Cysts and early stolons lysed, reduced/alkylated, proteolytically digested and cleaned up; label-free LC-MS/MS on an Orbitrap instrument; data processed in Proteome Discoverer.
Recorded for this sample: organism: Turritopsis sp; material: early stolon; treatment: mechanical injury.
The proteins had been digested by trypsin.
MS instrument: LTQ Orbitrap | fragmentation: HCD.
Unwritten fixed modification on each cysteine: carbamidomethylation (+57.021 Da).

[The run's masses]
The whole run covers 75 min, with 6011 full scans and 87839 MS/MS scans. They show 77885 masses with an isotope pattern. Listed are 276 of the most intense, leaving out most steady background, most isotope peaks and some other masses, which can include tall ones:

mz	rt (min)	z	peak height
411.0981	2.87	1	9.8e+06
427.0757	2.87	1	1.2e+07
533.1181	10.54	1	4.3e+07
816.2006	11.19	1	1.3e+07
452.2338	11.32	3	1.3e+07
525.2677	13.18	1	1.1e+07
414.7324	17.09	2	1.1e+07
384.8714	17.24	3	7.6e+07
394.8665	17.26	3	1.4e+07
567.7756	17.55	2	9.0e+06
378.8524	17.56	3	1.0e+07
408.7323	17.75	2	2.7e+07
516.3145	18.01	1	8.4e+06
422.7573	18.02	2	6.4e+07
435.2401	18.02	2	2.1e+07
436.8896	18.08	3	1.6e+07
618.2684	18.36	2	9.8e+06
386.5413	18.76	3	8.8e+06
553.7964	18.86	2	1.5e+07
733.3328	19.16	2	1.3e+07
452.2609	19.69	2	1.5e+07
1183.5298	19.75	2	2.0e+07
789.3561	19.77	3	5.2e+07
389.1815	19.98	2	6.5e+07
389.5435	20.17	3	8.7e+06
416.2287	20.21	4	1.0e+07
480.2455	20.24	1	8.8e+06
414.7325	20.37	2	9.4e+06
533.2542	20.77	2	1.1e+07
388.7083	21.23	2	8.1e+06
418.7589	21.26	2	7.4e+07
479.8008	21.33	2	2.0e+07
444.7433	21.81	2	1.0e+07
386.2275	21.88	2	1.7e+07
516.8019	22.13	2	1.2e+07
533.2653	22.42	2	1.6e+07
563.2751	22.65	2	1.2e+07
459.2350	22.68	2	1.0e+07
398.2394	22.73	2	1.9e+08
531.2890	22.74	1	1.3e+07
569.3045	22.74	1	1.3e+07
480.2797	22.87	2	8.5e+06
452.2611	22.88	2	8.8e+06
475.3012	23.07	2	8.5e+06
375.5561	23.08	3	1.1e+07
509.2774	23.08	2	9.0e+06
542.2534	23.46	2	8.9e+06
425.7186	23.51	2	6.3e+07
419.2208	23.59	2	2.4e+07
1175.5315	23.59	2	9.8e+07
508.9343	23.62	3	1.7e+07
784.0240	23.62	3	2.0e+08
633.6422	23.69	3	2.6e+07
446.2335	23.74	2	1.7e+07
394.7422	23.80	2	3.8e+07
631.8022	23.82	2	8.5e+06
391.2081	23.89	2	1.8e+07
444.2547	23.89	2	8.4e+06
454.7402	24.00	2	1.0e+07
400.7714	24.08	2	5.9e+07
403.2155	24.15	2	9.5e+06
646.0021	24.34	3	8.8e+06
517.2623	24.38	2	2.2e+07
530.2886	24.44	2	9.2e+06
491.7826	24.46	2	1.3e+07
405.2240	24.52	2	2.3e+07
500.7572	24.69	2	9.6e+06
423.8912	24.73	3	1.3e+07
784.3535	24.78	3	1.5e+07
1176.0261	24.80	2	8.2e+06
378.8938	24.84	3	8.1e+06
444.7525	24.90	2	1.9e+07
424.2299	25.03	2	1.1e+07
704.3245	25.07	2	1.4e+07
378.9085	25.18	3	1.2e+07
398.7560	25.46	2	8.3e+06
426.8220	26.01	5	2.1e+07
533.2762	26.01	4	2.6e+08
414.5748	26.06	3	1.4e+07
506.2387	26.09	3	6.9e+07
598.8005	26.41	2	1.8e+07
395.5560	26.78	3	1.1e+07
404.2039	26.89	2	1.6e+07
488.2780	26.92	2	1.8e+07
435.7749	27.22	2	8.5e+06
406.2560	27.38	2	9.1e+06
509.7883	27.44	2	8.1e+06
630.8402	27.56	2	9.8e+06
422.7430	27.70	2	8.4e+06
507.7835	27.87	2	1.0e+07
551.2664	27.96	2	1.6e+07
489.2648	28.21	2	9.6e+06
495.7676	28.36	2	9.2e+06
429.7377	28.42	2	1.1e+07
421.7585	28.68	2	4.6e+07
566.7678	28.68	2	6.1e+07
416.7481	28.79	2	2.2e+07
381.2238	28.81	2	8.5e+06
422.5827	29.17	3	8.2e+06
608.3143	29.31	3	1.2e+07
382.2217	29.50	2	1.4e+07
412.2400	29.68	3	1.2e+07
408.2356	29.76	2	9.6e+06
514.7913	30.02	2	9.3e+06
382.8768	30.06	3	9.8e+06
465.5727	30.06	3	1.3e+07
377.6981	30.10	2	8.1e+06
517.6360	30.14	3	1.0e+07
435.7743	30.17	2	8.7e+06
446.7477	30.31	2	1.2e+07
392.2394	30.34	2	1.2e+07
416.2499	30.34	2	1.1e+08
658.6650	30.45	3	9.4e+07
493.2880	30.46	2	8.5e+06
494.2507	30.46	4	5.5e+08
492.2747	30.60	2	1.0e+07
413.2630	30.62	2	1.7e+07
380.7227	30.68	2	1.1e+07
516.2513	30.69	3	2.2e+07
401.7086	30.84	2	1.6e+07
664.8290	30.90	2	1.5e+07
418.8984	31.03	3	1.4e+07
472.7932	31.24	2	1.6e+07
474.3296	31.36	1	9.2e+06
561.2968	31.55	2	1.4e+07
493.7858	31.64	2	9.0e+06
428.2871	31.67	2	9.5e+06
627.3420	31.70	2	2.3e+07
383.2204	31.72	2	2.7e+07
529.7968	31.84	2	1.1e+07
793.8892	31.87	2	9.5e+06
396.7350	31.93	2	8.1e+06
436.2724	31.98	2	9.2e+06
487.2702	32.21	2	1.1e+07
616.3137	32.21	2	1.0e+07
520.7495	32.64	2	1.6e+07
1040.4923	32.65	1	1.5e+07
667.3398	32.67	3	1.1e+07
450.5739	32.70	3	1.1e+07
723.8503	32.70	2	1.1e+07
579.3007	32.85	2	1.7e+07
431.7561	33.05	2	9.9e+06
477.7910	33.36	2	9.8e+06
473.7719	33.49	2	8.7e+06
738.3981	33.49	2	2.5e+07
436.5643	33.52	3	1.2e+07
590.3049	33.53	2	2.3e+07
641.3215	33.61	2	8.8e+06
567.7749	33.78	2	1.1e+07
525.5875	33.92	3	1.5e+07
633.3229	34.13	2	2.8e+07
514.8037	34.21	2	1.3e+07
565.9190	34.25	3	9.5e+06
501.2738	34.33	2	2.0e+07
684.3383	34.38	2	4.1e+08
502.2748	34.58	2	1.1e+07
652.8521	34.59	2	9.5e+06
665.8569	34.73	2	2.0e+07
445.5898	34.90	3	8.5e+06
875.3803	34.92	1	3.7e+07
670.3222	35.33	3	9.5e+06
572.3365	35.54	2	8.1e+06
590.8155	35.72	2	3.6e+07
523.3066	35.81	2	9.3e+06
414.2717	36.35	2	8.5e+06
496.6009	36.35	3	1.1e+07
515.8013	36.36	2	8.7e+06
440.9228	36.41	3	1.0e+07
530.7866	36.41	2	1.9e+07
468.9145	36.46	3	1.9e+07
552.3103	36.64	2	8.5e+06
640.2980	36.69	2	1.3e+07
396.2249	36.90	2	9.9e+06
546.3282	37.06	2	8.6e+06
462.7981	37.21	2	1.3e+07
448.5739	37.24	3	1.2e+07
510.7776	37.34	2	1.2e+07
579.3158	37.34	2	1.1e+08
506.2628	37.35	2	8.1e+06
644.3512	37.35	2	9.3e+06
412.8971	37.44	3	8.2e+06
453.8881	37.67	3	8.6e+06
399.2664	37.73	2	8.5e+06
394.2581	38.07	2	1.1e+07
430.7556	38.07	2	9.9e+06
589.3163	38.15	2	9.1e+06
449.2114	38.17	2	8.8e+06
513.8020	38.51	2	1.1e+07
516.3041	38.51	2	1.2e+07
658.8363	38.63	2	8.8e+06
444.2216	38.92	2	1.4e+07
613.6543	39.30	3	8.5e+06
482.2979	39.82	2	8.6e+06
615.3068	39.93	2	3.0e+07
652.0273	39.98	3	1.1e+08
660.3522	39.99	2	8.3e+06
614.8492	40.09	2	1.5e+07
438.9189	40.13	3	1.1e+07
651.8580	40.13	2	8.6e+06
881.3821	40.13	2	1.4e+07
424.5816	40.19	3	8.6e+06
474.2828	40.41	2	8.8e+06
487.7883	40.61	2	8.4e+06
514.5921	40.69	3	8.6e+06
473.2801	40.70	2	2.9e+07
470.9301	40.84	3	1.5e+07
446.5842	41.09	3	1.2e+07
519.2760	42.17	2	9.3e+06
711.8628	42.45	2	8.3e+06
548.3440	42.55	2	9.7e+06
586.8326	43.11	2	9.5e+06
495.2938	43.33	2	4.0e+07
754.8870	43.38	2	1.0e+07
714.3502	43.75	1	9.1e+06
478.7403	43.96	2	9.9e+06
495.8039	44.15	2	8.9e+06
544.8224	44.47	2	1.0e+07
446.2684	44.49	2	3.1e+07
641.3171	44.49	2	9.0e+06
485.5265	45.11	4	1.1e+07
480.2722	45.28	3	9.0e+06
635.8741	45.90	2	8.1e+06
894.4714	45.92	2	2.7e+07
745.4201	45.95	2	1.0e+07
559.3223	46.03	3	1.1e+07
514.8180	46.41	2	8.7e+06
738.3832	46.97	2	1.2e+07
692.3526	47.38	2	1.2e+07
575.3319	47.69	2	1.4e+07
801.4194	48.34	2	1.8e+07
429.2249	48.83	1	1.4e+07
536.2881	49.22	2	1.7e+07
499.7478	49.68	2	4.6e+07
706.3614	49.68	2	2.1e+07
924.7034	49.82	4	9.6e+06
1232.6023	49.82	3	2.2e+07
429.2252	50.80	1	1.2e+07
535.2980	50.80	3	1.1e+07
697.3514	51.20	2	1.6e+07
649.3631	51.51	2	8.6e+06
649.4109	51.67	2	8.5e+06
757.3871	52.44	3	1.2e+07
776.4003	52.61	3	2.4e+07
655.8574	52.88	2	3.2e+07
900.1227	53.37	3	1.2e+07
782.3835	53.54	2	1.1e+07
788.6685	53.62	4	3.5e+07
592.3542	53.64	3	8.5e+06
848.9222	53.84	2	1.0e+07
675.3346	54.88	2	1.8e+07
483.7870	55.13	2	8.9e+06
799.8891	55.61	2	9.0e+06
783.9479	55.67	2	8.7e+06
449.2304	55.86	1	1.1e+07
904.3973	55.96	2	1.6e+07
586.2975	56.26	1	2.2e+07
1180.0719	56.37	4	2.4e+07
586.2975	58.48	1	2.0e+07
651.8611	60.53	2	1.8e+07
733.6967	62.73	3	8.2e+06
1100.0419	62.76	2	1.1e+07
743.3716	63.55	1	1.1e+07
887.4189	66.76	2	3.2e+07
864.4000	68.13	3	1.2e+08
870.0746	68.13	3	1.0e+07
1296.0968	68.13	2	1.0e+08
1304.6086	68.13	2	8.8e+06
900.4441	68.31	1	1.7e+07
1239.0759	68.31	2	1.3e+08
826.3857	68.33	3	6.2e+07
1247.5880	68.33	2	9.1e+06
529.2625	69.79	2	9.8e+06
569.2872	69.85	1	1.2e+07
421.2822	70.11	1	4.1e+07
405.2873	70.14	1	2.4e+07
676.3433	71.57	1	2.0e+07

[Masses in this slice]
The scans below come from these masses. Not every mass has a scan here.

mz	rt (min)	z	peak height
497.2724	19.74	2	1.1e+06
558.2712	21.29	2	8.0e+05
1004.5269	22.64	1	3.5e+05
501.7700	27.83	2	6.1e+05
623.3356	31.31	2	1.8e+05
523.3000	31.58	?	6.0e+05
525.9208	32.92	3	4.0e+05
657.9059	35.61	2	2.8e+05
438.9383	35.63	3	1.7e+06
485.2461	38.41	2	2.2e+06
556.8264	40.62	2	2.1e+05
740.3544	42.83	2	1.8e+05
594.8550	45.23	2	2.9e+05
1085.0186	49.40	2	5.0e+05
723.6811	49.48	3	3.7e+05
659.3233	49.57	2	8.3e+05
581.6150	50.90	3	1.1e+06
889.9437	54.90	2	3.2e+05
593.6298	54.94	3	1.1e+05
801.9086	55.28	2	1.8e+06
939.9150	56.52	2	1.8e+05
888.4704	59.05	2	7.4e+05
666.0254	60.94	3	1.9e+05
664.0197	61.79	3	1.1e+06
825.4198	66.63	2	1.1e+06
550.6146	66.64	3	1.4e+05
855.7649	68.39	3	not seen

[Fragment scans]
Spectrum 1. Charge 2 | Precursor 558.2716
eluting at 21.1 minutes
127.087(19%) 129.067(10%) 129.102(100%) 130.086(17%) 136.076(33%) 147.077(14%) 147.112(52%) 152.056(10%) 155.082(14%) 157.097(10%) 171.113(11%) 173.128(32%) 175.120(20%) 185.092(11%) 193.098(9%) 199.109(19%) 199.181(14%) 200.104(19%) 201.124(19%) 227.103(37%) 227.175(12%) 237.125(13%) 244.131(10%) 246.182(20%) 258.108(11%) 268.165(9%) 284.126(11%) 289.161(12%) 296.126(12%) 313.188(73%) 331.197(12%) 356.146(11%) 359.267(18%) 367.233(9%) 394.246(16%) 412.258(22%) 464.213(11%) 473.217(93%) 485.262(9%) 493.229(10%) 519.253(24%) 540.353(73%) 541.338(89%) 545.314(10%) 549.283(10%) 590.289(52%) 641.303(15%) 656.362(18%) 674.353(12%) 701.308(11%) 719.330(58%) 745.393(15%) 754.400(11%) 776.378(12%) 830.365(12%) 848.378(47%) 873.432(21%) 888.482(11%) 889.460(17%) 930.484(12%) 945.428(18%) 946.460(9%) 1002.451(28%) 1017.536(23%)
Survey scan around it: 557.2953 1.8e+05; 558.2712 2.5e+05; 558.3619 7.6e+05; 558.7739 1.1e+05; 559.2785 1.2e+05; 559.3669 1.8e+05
Peptide candidates:
  LGPEEATENR (99%)
Peak annotations: [(175.120, "y1"), (289.161, "y2"), (519.253, "y4"), (590.289, "y5"), (719.330, "y6"), (848.378, "y7"), (945.428, "y8"), (473.217, "y8^2+"), (1002.451, "y9"), (171.113, "b2"), (268.165, "b3"), (830.365, "y7-H2O"), (464.213, "y8-H2O^2+"), (284.126, "GPE internal"), (356.146, "PEE internal")]

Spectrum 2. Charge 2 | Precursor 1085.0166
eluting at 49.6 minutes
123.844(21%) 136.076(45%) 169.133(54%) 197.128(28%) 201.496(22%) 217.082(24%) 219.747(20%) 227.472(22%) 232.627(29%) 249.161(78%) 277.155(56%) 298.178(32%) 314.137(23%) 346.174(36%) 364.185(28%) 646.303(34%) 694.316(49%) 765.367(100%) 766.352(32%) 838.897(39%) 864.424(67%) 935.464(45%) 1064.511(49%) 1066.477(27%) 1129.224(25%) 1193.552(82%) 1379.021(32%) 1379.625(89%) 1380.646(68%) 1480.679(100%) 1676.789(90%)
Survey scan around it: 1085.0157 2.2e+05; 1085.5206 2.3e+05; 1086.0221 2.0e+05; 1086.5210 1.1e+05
Peptide candidates:
  LYSEPVTWEEAVATCSAQK (99%)
Peak annotations: [(694.316, "y6"), (765.367, "y7"), (864.424, "y8"), (935.464, "y9"), (1064.511, "y10"), (1193.552, "y11"), (1379.625, "y12"), (1480.679, "y13"), (1676.789, "y15"), (838.897, "y15^2+"), (277.155, "b2"), (364.185, "b3"), (346.174, "b3-H2O"), (249.161, "a2"), (169.133, "PV-CO internal"), (197.128, "PV internal"), (217.082, "SE internal"), (298.178, "PVT internal"), (314.137, "SEP internal"), (136.076, "immonium Y")]

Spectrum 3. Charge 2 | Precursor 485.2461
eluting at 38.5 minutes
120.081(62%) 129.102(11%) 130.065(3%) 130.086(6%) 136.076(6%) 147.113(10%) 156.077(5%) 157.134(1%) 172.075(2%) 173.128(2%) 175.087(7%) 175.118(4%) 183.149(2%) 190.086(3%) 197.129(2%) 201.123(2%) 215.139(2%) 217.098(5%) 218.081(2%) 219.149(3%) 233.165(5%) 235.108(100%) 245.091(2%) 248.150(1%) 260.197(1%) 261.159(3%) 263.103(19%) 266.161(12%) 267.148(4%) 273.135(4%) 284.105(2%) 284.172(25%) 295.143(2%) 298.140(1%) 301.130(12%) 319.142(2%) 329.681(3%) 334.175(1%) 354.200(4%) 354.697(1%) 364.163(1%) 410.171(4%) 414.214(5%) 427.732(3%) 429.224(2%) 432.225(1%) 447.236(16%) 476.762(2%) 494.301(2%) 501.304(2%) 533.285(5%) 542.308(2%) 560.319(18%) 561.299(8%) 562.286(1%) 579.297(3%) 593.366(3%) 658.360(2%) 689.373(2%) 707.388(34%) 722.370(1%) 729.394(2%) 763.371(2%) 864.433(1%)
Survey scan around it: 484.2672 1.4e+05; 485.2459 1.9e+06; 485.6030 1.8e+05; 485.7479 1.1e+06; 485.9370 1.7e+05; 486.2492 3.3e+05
Peptide candidates:
  DFFLYHK (99%)
Peak annotations: [(147.113, "y1"), (284.172, "y2"), (447.236, "y3"), (560.319, "y4"), (707.388, "y5"), (354.200, "y5^2+"), (427.732, "y6^2+"), (263.103, "b2"), (410.171, "b3"), (129.102, "y1-H2O"), (130.086, "y1-NH3"), (266.161, "y2-H2O"), (267.148, "y2-NH3"), (429.224, "y3-H2O"), (542.308, "y4-H2O"), (245.091, "b2-H2O"), (235.108, "a2"), (233.165, "FL-CO internal"), (261.159, "FL internal"), (273.135, "YH-CO internal"), (295.143, "FF internal"), (301.130, "YH internal"), (414.214, "LYH internal"), (120.081, "immonium F"), (136.076, "immonium Y")]

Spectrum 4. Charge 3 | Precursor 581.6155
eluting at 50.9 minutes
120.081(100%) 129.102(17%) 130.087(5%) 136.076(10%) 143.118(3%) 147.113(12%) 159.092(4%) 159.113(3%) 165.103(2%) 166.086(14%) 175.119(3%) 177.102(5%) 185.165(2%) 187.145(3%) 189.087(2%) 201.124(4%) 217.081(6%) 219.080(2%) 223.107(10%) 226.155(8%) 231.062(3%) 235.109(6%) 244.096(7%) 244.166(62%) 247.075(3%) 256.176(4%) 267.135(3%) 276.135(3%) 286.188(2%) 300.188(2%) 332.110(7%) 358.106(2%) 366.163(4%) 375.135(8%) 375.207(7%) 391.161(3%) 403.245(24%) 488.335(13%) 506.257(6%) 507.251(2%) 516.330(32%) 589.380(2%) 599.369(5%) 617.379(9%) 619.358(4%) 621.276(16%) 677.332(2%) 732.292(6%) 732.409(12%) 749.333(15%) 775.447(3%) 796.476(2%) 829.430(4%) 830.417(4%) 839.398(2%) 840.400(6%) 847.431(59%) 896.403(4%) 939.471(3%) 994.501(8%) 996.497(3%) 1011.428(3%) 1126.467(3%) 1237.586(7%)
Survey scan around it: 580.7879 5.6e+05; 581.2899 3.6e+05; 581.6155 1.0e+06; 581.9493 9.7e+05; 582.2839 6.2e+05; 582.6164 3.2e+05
Peptide candidates:
  RVFITDDFQDMMPK (99%)
Peak annotations: [(147.113, "y1"), (244.166, "y2"), (375.207, "y3"), (621.276, "y5"), (749.333, "y6"), (896.403, "y7"), (1011.428, "y8"), (256.176, "b2"), (403.245, "b3"), (516.330, "b4"), (617.379, "b5"), (732.409, "b6"), (847.431, "b7"), (994.501, "b8"), (1237.586, "b10"), (129.102, "y1-H2O"), (130.087, "y1-NH3"), (226.155, "y2-H2O"), (366.163, "y6-H2O^2+"), (120.081, "b2-NH3^2+"), (599.369, "b5-H2O"), (300.188, "b5-H2O^2+"), (488.335, "a4"), (589.380, "a5"), (189.087, "TD-CO internal"), (217.081, "TD internal"), (219.080, "DM-CO internal"), (231.062, "DD internal"), (244.096, "QD internal"), (247.075, "DM internal"), (276.135, "FQ internal"), (332.110, "TDD internal"), (375.135, "QDM internal"), (391.161, "DFQ internal")]

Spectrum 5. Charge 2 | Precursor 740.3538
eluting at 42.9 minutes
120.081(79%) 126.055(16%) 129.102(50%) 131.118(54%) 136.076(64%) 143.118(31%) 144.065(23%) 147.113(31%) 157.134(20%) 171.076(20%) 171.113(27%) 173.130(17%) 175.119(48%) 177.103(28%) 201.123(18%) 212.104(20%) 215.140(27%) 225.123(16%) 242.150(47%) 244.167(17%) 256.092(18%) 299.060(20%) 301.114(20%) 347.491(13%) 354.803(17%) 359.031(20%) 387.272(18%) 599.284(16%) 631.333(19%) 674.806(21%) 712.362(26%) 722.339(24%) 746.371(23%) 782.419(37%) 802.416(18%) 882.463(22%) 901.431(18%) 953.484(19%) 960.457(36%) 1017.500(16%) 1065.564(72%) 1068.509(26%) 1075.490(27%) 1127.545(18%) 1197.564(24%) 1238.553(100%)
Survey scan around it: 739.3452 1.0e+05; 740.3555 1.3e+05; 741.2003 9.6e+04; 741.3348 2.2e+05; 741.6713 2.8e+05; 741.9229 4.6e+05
Peptide candidates:
  LQYDDVDEDVLR (99%)
Peak annotations: [(175.119, "y1"), (387.272, "y3"), (746.371, "y6"), (960.457, "y8"), (1075.490, "y9"), (1238.553, "y10"), (242.150, "b2"), (674.806, "y11-H2O^2+"), (225.123, "b2-NH3"), (136.076, "immonium Y")]

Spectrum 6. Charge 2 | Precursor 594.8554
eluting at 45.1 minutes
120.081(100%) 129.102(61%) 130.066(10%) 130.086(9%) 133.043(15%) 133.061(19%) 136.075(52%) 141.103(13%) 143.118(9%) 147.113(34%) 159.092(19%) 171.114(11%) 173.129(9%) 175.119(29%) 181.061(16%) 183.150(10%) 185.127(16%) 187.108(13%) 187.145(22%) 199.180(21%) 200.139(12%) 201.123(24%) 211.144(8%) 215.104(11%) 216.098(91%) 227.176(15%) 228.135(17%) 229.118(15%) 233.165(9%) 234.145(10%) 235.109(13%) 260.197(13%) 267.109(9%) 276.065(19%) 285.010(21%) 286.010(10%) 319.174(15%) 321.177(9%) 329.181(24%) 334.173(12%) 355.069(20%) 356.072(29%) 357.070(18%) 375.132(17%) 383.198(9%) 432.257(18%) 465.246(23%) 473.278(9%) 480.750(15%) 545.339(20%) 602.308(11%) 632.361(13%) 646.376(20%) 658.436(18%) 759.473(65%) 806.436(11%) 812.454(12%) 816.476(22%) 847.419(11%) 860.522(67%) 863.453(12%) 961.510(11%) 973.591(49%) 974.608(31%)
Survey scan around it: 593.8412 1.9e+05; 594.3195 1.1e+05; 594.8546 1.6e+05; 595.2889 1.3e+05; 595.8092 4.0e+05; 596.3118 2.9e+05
Peptide candidates:
  SQLTTIILGSR (99%)
Peak annotations: [(175.119, "y1"), (319.174, "y3"), (432.257, "y4"), (545.339, "y5"), (759.473, "y7"), (860.522, "y8"), (973.591, "y9"), (216.098, "b2"), (329.181, "b3")]

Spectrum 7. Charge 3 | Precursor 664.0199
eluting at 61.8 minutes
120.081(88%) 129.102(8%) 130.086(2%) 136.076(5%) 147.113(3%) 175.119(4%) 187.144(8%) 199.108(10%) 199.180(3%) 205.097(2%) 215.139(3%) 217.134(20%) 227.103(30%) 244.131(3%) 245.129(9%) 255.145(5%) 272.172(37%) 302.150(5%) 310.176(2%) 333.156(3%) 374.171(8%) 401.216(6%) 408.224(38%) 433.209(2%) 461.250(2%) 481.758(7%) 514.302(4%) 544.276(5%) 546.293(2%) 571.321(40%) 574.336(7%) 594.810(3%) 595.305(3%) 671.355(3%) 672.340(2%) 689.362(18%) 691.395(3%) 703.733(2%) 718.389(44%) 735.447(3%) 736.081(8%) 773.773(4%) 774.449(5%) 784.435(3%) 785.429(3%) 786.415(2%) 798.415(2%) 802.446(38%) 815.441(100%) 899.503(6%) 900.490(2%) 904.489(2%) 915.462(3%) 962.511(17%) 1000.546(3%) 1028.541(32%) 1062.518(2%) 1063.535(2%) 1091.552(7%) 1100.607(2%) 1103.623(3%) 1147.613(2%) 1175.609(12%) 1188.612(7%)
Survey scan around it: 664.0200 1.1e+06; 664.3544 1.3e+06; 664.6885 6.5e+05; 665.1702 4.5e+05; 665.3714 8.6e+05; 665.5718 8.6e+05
Peptide candidates:
  KQGFIDLPEFPFGLEPR (99%)
Peak annotations: [(175.119, "y1"), (272.172, "y2"), (401.216, "y3"), (514.302, "y4"), (571.321, "y5"), (718.389, "y6"), (815.441, "y7"), (408.224, "y7^2+"), (962.511, "y8"), (481.758, "y8^2+"), (1091.552, "y9"), (1188.612, "y10"), (594.810, "y10^2+"), (461.250, "b4"), (574.336, "b5"), (689.362, "b6"), (802.446, "b7"), (899.503, "b8"), (1028.541, "b9"), (1175.609, "b10"), (255.145, "y2-NH3"), (798.415, "y7-NH3"), (120.081, "b2-H2O^2+"), (671.355, "b6-H2O"), (672.340, "b6-NH3"), (784.435, "b7-H2O"), (786.415, "b14-H2O^2+"), (774.449, "a7"), (1000.546, "a9"), (1147.613, "a10"), (199.108, "PE-CO internal"), (205.097, "GF internal"), (217.134, "FP-CO internal"), (227.103, "PE internal"), (245.129, "FP internal"), (302.150, "PFG internal"), (333.156, "QGF internal"), (374.171, "PEF internal"), (433.209, "GFID internal"), (544.276, "PFGLE internal")]

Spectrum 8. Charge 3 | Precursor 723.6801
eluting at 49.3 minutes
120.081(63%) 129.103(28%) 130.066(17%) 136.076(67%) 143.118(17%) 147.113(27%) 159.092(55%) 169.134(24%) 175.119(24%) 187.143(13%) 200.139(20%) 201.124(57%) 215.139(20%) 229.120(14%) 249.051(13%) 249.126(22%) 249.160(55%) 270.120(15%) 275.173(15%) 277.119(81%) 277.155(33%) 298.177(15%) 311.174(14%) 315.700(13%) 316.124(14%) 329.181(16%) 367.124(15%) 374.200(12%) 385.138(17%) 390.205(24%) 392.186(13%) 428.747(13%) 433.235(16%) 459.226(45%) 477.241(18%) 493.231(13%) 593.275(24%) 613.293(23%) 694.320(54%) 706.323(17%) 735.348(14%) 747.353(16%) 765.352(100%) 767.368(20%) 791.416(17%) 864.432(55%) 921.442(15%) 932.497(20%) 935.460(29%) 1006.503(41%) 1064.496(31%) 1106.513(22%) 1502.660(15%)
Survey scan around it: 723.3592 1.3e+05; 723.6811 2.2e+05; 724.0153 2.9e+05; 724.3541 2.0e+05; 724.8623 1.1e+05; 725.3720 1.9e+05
The same neutral mass as scan 2, in a different charge state and at about the same time. The peaks in common include scan 2's b2, y6, y7, y8, y9 and y10.
Peptide candidates:
  LYSEPVTWEEAVATCSAQK (99%)
Peak annotations: [(147.113, "y1"), (275.173, "y2"), (433.235, "y4"), (593.275, "y5"), (694.320, "y6"), (765.352, "y7"), (864.432, "y8"), (935.460, "y9"), (1064.496, "y10"), (277.155, "b2"), (493.231, "b4"), (129.103, "y1-H2O"), (329.181, "y3-NH3"), (747.353, "y7-H2O"), (459.226, "y9-H2O^2+"), (249.160, "a2"), (201.124, "VT internal"), (298.177, "PVT internal"), (136.076, "immonium Y"), (159.092, "immonium W")]

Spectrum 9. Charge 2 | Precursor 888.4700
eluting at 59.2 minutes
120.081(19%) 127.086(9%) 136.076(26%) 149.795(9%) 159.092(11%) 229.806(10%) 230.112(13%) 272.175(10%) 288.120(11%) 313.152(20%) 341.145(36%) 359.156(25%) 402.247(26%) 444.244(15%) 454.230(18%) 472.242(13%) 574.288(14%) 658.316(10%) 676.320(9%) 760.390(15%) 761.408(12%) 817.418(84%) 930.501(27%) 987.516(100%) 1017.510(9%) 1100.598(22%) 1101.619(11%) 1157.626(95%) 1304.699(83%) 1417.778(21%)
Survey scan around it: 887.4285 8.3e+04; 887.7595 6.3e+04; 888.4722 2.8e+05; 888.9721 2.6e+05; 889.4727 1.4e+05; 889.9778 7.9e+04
Peptide candidates:
  QTEINLPFITADASGAK (60%)
  another sequence or form (40%)
Peak annotations: [(1304.699, "y13"), (1417.778, "y14"), (230.112, "b2"), (359.156, "b3"), (472.242, "b4"), (1157.626, "b10"), (341.145, "b3-H2O"), (454.230, "b4-H2O"), (444.244, "a4"), (288.120, "TAD internal"), (120.081, "immonium F")]

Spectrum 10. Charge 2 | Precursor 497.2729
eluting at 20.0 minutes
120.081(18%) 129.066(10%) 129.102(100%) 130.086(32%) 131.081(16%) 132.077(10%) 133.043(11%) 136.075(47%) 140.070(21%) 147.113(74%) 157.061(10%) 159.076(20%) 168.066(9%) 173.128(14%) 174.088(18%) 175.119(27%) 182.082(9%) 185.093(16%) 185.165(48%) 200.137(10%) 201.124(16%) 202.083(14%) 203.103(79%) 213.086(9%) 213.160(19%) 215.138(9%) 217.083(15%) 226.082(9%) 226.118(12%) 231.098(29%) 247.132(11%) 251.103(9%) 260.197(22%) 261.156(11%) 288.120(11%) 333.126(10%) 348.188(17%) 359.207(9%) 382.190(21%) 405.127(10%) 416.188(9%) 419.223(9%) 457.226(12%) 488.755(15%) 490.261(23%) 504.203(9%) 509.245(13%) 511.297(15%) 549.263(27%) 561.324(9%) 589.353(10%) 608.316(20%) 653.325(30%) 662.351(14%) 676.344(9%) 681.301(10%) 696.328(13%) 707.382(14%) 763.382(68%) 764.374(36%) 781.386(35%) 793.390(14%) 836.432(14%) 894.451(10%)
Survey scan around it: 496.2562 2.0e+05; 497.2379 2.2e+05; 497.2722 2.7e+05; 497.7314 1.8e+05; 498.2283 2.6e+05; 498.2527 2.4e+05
Peptide candidates:
  VLQYAASNK (99%)
Peak annotations: [(147.113, "y1"), (261.156, "y2"), (348.188, "y3"), (419.223, "y4"), (490.261, "y5"), (653.325, "y6"), (781.386, "y7"), (213.160, "b2"), (129.102, "y1-H2O"), (130.086, "y1-NH3"), (763.382, "y7-H2O"), (382.190, "y7-H2O^2+"), (185.165, "a2"), (488.755, "prec-NH3^2+"), (136.075, "immonium Y")]

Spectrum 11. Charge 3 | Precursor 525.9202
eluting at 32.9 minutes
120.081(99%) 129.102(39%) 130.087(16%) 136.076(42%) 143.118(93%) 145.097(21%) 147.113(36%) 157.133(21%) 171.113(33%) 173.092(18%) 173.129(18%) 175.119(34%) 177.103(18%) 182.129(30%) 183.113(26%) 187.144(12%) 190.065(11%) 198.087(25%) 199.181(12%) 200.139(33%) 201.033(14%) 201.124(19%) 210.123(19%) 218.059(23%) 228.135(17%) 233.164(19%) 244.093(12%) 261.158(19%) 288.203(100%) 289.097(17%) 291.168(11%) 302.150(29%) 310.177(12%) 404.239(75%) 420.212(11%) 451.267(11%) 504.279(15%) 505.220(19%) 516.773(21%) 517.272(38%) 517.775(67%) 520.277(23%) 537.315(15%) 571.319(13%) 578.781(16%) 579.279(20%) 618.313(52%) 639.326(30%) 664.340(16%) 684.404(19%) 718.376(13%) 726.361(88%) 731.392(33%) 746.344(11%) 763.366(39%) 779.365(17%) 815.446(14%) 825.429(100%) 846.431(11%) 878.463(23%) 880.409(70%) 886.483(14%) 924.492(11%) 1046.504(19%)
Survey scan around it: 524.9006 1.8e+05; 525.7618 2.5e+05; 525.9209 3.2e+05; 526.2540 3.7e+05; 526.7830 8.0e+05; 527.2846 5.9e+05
Peptide candidates:
  GCAIQCAMLSHTVK (90%)
Peak annotations: [(147.113, "y1"), (571.319, "y5"), (684.404, "y6"), (815.446, "y7"), (886.483, "y8"), (1046.504, "y9"), (218.059, "b2"), (289.097, "b3"), (129.102, "y1-H2O"), (130.087, "y1-NH3"), (578.781, "y10-H2O^2+"), (579.279, "y10-NH3^2+"), (190.065, "a2")]

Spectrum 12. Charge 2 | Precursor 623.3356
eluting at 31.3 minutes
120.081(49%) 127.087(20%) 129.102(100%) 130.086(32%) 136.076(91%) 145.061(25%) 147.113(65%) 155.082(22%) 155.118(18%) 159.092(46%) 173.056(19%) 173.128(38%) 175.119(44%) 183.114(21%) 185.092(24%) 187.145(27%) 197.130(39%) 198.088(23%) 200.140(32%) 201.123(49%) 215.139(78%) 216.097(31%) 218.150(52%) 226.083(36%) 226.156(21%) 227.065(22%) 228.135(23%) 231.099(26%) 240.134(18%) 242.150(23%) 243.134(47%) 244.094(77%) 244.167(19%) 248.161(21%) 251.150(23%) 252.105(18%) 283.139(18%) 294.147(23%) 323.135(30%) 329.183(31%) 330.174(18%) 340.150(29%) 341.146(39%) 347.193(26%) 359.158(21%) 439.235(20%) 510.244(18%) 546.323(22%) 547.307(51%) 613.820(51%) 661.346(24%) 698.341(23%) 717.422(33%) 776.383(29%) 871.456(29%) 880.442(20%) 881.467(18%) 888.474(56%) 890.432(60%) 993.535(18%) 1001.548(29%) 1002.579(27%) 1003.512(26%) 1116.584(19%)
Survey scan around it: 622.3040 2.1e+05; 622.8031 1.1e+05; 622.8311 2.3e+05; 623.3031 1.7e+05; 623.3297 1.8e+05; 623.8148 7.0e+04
Peptide candidates:
  QDLGNGLTVEAK as its M+1 isotope (99%)
Peak annotations: [(147.113, "y1"), (218.150, "y2"), (347.193, "y3"), (547.307, "y5"), (717.422, "y7"), (888.474, "y9"), (1001.548, "y10"), (1116.584, "y11"), (244.094, "b2"), (698.341, "b7"), (129.102, "y1-H2O"), (130.086, "y1-NH3"), (200.140, "y2-H2O"), (201.123, "y2-NH3"), (871.456, "y9-NH3"), (226.083, "b2-H2O"), (227.065, "b2-NH3"), (340.150, "b3-NH3"), (880.442, "b9-H2O"), (216.097, "a2"), (329.183, "a3"), (613.820, "prec-H2O^2+")]

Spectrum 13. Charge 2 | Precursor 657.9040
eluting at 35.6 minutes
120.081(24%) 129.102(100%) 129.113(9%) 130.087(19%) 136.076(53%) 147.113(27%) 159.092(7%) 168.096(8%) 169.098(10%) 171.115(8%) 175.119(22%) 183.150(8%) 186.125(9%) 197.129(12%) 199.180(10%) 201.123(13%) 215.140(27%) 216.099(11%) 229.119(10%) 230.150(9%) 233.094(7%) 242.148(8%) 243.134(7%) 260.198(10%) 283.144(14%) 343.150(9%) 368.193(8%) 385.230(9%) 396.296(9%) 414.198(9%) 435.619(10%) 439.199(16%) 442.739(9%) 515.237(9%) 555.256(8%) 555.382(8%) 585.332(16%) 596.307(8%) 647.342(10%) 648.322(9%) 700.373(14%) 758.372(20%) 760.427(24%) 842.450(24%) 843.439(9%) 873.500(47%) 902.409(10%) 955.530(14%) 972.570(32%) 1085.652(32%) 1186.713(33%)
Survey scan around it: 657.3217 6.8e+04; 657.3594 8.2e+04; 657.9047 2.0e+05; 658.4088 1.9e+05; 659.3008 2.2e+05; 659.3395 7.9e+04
Peptide candidates:
  KTLVLLDNASIK (99%)
Peak annotations: [(147.113, "y1"), (260.198, "y2"), (647.342, "y6"), (760.427, "y7"), (873.500, "y8"), (972.570, "y9"), (1085.652, "y10"), (1186.713, "y11"), (230.150, "b2"), (555.382, "b5"), (129.102, "y1-H2O"), (130.087, "y1-NH3"), (955.530, "y9-NH3"), (585.332, "y11-NH3^2+"), (414.198, "LDNA internal")]

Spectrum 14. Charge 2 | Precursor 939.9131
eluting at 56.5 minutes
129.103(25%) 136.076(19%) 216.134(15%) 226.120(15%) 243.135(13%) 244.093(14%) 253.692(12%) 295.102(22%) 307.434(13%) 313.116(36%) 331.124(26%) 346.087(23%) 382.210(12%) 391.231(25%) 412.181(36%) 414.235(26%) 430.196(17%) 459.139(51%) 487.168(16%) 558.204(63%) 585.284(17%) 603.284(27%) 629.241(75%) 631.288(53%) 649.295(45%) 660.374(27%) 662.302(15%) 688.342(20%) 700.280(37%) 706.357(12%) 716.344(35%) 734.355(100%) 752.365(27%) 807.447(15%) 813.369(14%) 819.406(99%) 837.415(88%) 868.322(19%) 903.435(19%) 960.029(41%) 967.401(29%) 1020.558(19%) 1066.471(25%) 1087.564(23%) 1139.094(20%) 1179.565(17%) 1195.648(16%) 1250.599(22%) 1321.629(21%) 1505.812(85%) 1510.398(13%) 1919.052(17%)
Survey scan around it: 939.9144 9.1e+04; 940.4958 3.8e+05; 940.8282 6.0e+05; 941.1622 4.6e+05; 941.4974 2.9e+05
Peptide candidates:
  (ac)-ADDDVAALVVDNGSGMCK (90%)
Peak annotations: [(868.322, "y8"), (967.401, "y9"), (1066.471, "y10"), (1179.565, "y11"), (1250.599, "y12"), (1321.629, "y13"), (459.139, "b4"), (558.204, "b5"), (629.241, "b6"), (700.280, "b7"), (813.369, "b8"), (129.103, "y1-H2O"), (346.087, "DDD internal")]

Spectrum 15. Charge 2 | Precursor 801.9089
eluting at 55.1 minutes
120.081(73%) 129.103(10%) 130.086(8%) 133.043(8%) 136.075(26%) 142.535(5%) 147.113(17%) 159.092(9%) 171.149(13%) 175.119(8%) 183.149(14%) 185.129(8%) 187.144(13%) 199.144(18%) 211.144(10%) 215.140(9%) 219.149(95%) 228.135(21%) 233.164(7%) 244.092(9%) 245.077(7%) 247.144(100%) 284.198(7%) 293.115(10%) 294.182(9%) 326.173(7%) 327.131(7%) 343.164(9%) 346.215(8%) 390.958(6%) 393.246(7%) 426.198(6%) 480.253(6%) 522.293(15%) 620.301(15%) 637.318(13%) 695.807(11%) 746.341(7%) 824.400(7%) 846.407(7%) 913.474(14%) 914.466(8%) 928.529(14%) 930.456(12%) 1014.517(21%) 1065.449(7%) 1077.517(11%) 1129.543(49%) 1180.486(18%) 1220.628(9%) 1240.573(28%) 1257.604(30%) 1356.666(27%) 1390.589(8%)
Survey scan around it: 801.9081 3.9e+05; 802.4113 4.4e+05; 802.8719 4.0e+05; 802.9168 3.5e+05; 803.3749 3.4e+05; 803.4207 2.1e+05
Peptide candidates:
  VFVQDTIYDEFVK (99%)
Peak annotations: [(147.113, "y1"), (393.246, "y3"), (522.293, "y4"), (637.318, "y5"), (913.474, "y7"), (1014.517, "y8"), (1129.543, "y9"), (1257.604, "y10"), (1356.666, "y11"), (247.144, "b2"), (346.215, "b3"), (129.103, "y1-H2O"), (130.086, "y1-NH3"), (620.301, "y5-NH3"), (1240.573, "y10-NH3"), (219.149, "a2"), (187.144, "TI-CO internal"), (215.140, "TI internal"), (228.135, "VQ internal"), (244.092, "QD internal"), (245.077, "DE internal"), (343.164, "VQD internal"), (120.081, "immonium F"), (136.075, "immonium Y")]

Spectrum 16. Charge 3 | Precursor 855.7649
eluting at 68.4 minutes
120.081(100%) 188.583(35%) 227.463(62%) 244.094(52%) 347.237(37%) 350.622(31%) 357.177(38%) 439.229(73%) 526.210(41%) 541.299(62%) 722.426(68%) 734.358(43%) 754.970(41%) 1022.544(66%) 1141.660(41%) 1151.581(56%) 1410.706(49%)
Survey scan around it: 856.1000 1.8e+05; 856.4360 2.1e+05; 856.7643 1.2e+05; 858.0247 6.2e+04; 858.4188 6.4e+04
Peptide candidates:
  QDLIAIPDFAAGAMENWGLITYR (90%)
Peak annotations: [(439.229, "y3"), (722.426, "y6"), (1022.544, "y8"), (1151.581, "y9"), (1410.706, "y12"), (244.094, "b2"), (357.177, "b3"), (541.299, "b5"), (120.081, "immonium F")]

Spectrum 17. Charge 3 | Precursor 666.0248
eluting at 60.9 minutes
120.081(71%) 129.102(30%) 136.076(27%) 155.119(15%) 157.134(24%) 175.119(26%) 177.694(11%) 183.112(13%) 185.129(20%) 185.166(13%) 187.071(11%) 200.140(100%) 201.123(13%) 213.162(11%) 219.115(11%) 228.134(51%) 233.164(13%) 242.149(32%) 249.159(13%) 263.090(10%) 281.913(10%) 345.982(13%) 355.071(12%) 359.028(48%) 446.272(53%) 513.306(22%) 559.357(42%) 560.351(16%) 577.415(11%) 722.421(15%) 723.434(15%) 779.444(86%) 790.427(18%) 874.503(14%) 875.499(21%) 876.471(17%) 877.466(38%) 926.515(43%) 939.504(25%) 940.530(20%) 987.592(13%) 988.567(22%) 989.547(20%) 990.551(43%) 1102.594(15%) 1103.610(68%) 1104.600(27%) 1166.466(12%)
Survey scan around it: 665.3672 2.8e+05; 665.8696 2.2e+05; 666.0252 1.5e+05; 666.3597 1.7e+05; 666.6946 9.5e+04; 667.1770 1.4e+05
Peptide candidates:
  VKADVPLSEMFGYIGTLR (99%)
Peak annotations: [(175.119, "y1"), (446.272, "y4"), (559.357, "y5"), (722.421, "y6"), (779.444, "y7"), (926.515, "y8"), (513.306, "b5"), (723.434, "b7"), (939.504, "b9"), (120.081, "immonium F"), (136.076, "immonium Y")]

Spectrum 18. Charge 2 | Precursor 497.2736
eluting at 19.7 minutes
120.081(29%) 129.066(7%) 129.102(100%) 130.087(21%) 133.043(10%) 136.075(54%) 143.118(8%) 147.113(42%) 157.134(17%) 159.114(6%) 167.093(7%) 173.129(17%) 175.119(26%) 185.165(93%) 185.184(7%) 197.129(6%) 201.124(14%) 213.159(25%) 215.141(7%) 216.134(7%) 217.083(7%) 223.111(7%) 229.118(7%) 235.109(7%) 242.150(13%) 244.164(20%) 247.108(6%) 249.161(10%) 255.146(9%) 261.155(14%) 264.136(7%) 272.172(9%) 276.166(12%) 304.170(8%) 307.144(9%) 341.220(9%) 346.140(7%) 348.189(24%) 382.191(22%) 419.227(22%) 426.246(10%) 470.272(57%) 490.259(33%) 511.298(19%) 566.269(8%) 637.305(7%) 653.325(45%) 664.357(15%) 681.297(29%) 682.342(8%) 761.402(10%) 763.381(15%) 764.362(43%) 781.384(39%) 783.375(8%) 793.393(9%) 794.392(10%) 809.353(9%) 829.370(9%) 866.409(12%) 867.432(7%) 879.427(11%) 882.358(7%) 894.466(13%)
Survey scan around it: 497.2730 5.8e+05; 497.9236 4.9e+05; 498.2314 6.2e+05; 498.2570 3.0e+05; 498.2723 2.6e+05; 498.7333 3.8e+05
The same precursor as scan 10 and at about the same time. The peaks in common include scan 10's b2, y1, y2, y3, y4, y5, y6 and y7.
Peptide candidates:
  VLQYAASNK (99%)
Peak annotations: [(147.113, "y1"), (261.155, "y2"), (348.189, "y3"), (419.227, "y4"), (490.259, "y5"), (653.325, "y6"), (781.384, "y7"), (894.466, "y8"), (213.159, "b2"), (341.220, "b3"), (129.102, "y1-H2O"), (130.087, "y1-NH3"), (763.381, "y7-H2O"), (764.362, "y7-NH3"), (382.191, "y7-H2O^2+"), (185.165, "a2"), (235.109, "YA internal"), (242.150, "LQ internal"), (136.075, "immonium Y")]

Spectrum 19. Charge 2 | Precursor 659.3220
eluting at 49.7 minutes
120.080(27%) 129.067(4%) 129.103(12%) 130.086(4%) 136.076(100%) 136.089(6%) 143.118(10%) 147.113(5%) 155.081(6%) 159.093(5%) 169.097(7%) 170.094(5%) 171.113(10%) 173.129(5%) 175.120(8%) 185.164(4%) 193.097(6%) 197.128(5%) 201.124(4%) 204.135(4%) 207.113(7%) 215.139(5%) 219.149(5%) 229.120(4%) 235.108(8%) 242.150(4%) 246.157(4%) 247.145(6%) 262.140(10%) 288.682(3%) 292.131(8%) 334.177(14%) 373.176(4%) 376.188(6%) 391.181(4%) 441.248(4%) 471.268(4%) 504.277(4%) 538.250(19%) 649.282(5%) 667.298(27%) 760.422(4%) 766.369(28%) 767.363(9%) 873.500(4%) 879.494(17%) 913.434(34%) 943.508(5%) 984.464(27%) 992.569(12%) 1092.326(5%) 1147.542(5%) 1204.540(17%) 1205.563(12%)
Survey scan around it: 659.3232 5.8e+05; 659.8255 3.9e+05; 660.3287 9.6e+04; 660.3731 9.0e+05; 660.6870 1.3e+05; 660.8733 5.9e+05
Peptide candidates:
  LGYAFVEFEDK (99%)
Peak annotations: [(147.113, "y1"), (262.140, "y2"), (391.181, "y3"), (538.250, "y4"), (667.298, "y5"), (766.369, "y6"), (913.434, "y7"), (984.464, "y8"), (1147.542, "y9"), (1204.540, "y10"), (171.113, "b2"), (334.177, "b3"), (129.103, "y1-H2O"), (130.086, "y1-NH3"), (373.176, "y3-H2O"), (649.282, "y5-H2O"), (143.118, "a2"), (201.124, "VE-CO internal"), (207.113, "YA-CO internal"), (219.149, "FV-CO internal"), (229.120, "VE internal"), (235.108, "YA internal"), (247.145, "FV internal"), (292.131, "GYA internal"), (376.188, "FVE internal"), (120.080, "immonium F"), (136.076, "immonium Y")]

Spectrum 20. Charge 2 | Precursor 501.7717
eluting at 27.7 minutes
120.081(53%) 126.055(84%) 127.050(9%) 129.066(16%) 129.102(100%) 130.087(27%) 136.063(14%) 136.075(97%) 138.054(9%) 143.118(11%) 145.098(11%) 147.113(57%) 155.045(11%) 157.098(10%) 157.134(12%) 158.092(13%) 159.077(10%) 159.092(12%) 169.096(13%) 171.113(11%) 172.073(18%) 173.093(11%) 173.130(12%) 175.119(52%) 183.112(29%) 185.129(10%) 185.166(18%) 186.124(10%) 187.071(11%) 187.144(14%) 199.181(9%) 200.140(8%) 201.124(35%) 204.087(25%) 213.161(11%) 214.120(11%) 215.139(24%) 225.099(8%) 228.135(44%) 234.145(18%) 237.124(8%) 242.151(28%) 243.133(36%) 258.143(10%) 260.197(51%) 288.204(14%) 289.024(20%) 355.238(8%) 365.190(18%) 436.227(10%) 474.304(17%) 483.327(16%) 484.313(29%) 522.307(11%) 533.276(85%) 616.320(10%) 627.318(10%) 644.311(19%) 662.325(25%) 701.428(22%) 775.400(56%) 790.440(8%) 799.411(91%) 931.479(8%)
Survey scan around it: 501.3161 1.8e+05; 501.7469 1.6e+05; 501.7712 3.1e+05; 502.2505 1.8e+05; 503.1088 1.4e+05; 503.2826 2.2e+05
Peptide candidates:
  AGVLEPAMSK (75%)
  AGVIEPAMSK (20%)
I/L variants: identical fragment masses.
Peak annotations (first sequence): [(147.113, "y1"), (234.145, "y2"), (365.190, "y3"), (436.227, "y4"), (533.276, "y5"), (662.325, "y6"), (775.400, "y7"), (931.479, "y9"), (129.066, "b2"), (228.135, "b3"), (129.102, "y1-H2O"), (130.087, "y1-NH3"), (644.311, "y6-H2O"), (200.140, "a3")]

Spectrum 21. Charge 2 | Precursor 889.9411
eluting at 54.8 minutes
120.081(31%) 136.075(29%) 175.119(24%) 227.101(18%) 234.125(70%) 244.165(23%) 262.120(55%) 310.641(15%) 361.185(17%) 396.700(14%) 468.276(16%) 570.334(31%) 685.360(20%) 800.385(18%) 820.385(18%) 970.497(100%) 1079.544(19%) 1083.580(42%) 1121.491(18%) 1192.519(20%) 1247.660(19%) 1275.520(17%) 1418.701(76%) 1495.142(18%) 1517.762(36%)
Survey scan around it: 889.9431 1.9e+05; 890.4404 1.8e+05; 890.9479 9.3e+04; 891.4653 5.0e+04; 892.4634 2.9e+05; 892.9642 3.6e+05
Peptide candidates:
  NFVGDYIGLDDNPALR (99%)
Peak annotations: [(175.119, "y1"), (570.334, "y5"), (685.360, "y6"), (800.385, "y7"), (970.497, "y9"), (1083.580, "y10"), (1418.701, "y13"), (1517.762, "y14"), (262.120, "b2"), (361.185, "b3"), (1192.519, "b11-NH3"), (234.125, "a2"), (120.081, "immonium F"), (136.075, "immonium Y")]

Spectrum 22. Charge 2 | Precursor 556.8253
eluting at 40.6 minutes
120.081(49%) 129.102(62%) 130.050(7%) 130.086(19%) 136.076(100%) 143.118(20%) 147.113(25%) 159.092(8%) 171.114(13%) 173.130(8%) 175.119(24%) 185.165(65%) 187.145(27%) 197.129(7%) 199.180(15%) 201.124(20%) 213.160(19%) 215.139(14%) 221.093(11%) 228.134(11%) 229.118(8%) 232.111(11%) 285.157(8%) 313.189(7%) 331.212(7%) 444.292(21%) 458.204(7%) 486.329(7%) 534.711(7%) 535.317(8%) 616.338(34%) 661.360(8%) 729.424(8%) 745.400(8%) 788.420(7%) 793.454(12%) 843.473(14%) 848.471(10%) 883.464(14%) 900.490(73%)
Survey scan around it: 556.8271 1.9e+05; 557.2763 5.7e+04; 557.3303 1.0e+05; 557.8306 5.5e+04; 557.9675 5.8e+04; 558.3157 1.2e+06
Peptide candidates:
  VIGNLGDIGVR (99%)
Peak annotations: [(175.119, "y1"), (331.212, "y3"), (444.292, "y4"), (616.338, "y6"), (729.424, "y7"), (843.473, "y8"), (900.490, "y9"), (213.160, "b2"), (883.464, "y9-NH3"), (185.165, "a2"), (285.157, "IGN internal")]

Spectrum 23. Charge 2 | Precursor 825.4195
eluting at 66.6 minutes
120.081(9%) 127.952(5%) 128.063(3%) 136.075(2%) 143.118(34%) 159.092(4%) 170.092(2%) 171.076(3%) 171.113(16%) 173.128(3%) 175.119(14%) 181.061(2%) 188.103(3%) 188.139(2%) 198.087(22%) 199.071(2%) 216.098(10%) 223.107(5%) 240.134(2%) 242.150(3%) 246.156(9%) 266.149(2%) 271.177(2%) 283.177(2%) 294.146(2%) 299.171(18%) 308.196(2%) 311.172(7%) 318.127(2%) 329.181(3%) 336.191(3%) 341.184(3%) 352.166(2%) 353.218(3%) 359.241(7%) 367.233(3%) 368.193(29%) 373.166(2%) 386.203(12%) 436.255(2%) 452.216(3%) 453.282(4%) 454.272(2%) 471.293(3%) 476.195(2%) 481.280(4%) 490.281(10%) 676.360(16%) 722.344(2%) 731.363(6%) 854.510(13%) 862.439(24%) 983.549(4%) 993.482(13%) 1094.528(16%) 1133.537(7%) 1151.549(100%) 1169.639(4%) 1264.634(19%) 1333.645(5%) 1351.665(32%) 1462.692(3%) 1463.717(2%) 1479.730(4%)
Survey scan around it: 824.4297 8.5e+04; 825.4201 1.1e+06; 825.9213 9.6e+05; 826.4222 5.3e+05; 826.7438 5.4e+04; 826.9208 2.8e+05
Peptide candidates:
  GIQSIGTMWWMLAR (99%)
Peak annotations: [(175.119, "y1"), (246.156, "y2"), (359.241, "y3"), (490.281, "y4"), (676.360, "y5"), (862.439, "y6"), (993.482, "y7"), (1094.528, "y8"), (1151.549, "y9"), (1264.634, "y10"), (1351.665, "y11"), (1479.730, "y12"), (171.113, "b2"), (299.171, "b3"), (386.203, "b4"), (1133.537, "y9-H2O"), (1333.645, "y11-H2O"), (1462.692, "y12-NH3"), (731.363, "y12-H2O^2+"), (368.193, "b4-H2O"), (481.280, "b5-H2O"), (143.118, "a2"), (271.177, "a3"), (188.103, "QS-CO internal"), (198.087, "QS-H2O internal"), (216.098, "QS internal"), (242.150, "IQ internal"), (311.172, "IQS-H2O internal"), (318.127, "MW internal"), (329.181, "IQS internal"), (373.166, "WW internal"), (476.195, "GTMW internal"), (159.092, "immonium W")]

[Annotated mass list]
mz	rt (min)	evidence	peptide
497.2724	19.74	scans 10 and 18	VLQYAASNK
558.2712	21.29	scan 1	LGPEEATENR
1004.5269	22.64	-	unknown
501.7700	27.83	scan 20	AGVLEPAMSK (I or L uncertain)
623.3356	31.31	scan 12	QDLGNGLTVEAK as its M+1 isotope
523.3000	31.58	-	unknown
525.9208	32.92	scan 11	GCAIQCAMLSHTVK
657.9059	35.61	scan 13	KTLVLLDNASIK
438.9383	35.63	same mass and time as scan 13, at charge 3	KTLVLLDNASIK
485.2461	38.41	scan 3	DFFLYHK
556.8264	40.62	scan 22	VIGNLGDIGVR
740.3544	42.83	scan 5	LQYDDVDEDVLR
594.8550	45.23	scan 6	SQLTTIILGSR
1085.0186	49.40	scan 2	LYSEPVTWEEAVATCSAQK
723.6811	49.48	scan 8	LYSEPVTWEEAVATCSAQK
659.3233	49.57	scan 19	LGYAFVEFEDK
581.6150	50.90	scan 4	RVFITDDFQDMMPK
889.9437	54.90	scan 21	NFVGDYIGLDDNPALR
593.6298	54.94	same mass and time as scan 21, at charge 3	NFVGDYIGLDDNPALR
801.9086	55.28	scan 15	VFVQDTIYDEFVK
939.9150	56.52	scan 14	(ac)-ADDDVAALVVDNGSGMCK
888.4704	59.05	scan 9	QTEINLPFITADASGAK (uncertain)
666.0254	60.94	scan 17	VKADVPLSEMFGYIGTLR
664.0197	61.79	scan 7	KQGFIDLPEFPFGLEPR
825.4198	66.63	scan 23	GIQSIGTMWWMLAR
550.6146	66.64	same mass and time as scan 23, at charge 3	GIQSIGTMWWMLAR
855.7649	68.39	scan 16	QDLIAIPDFAAGAMENWGLITYR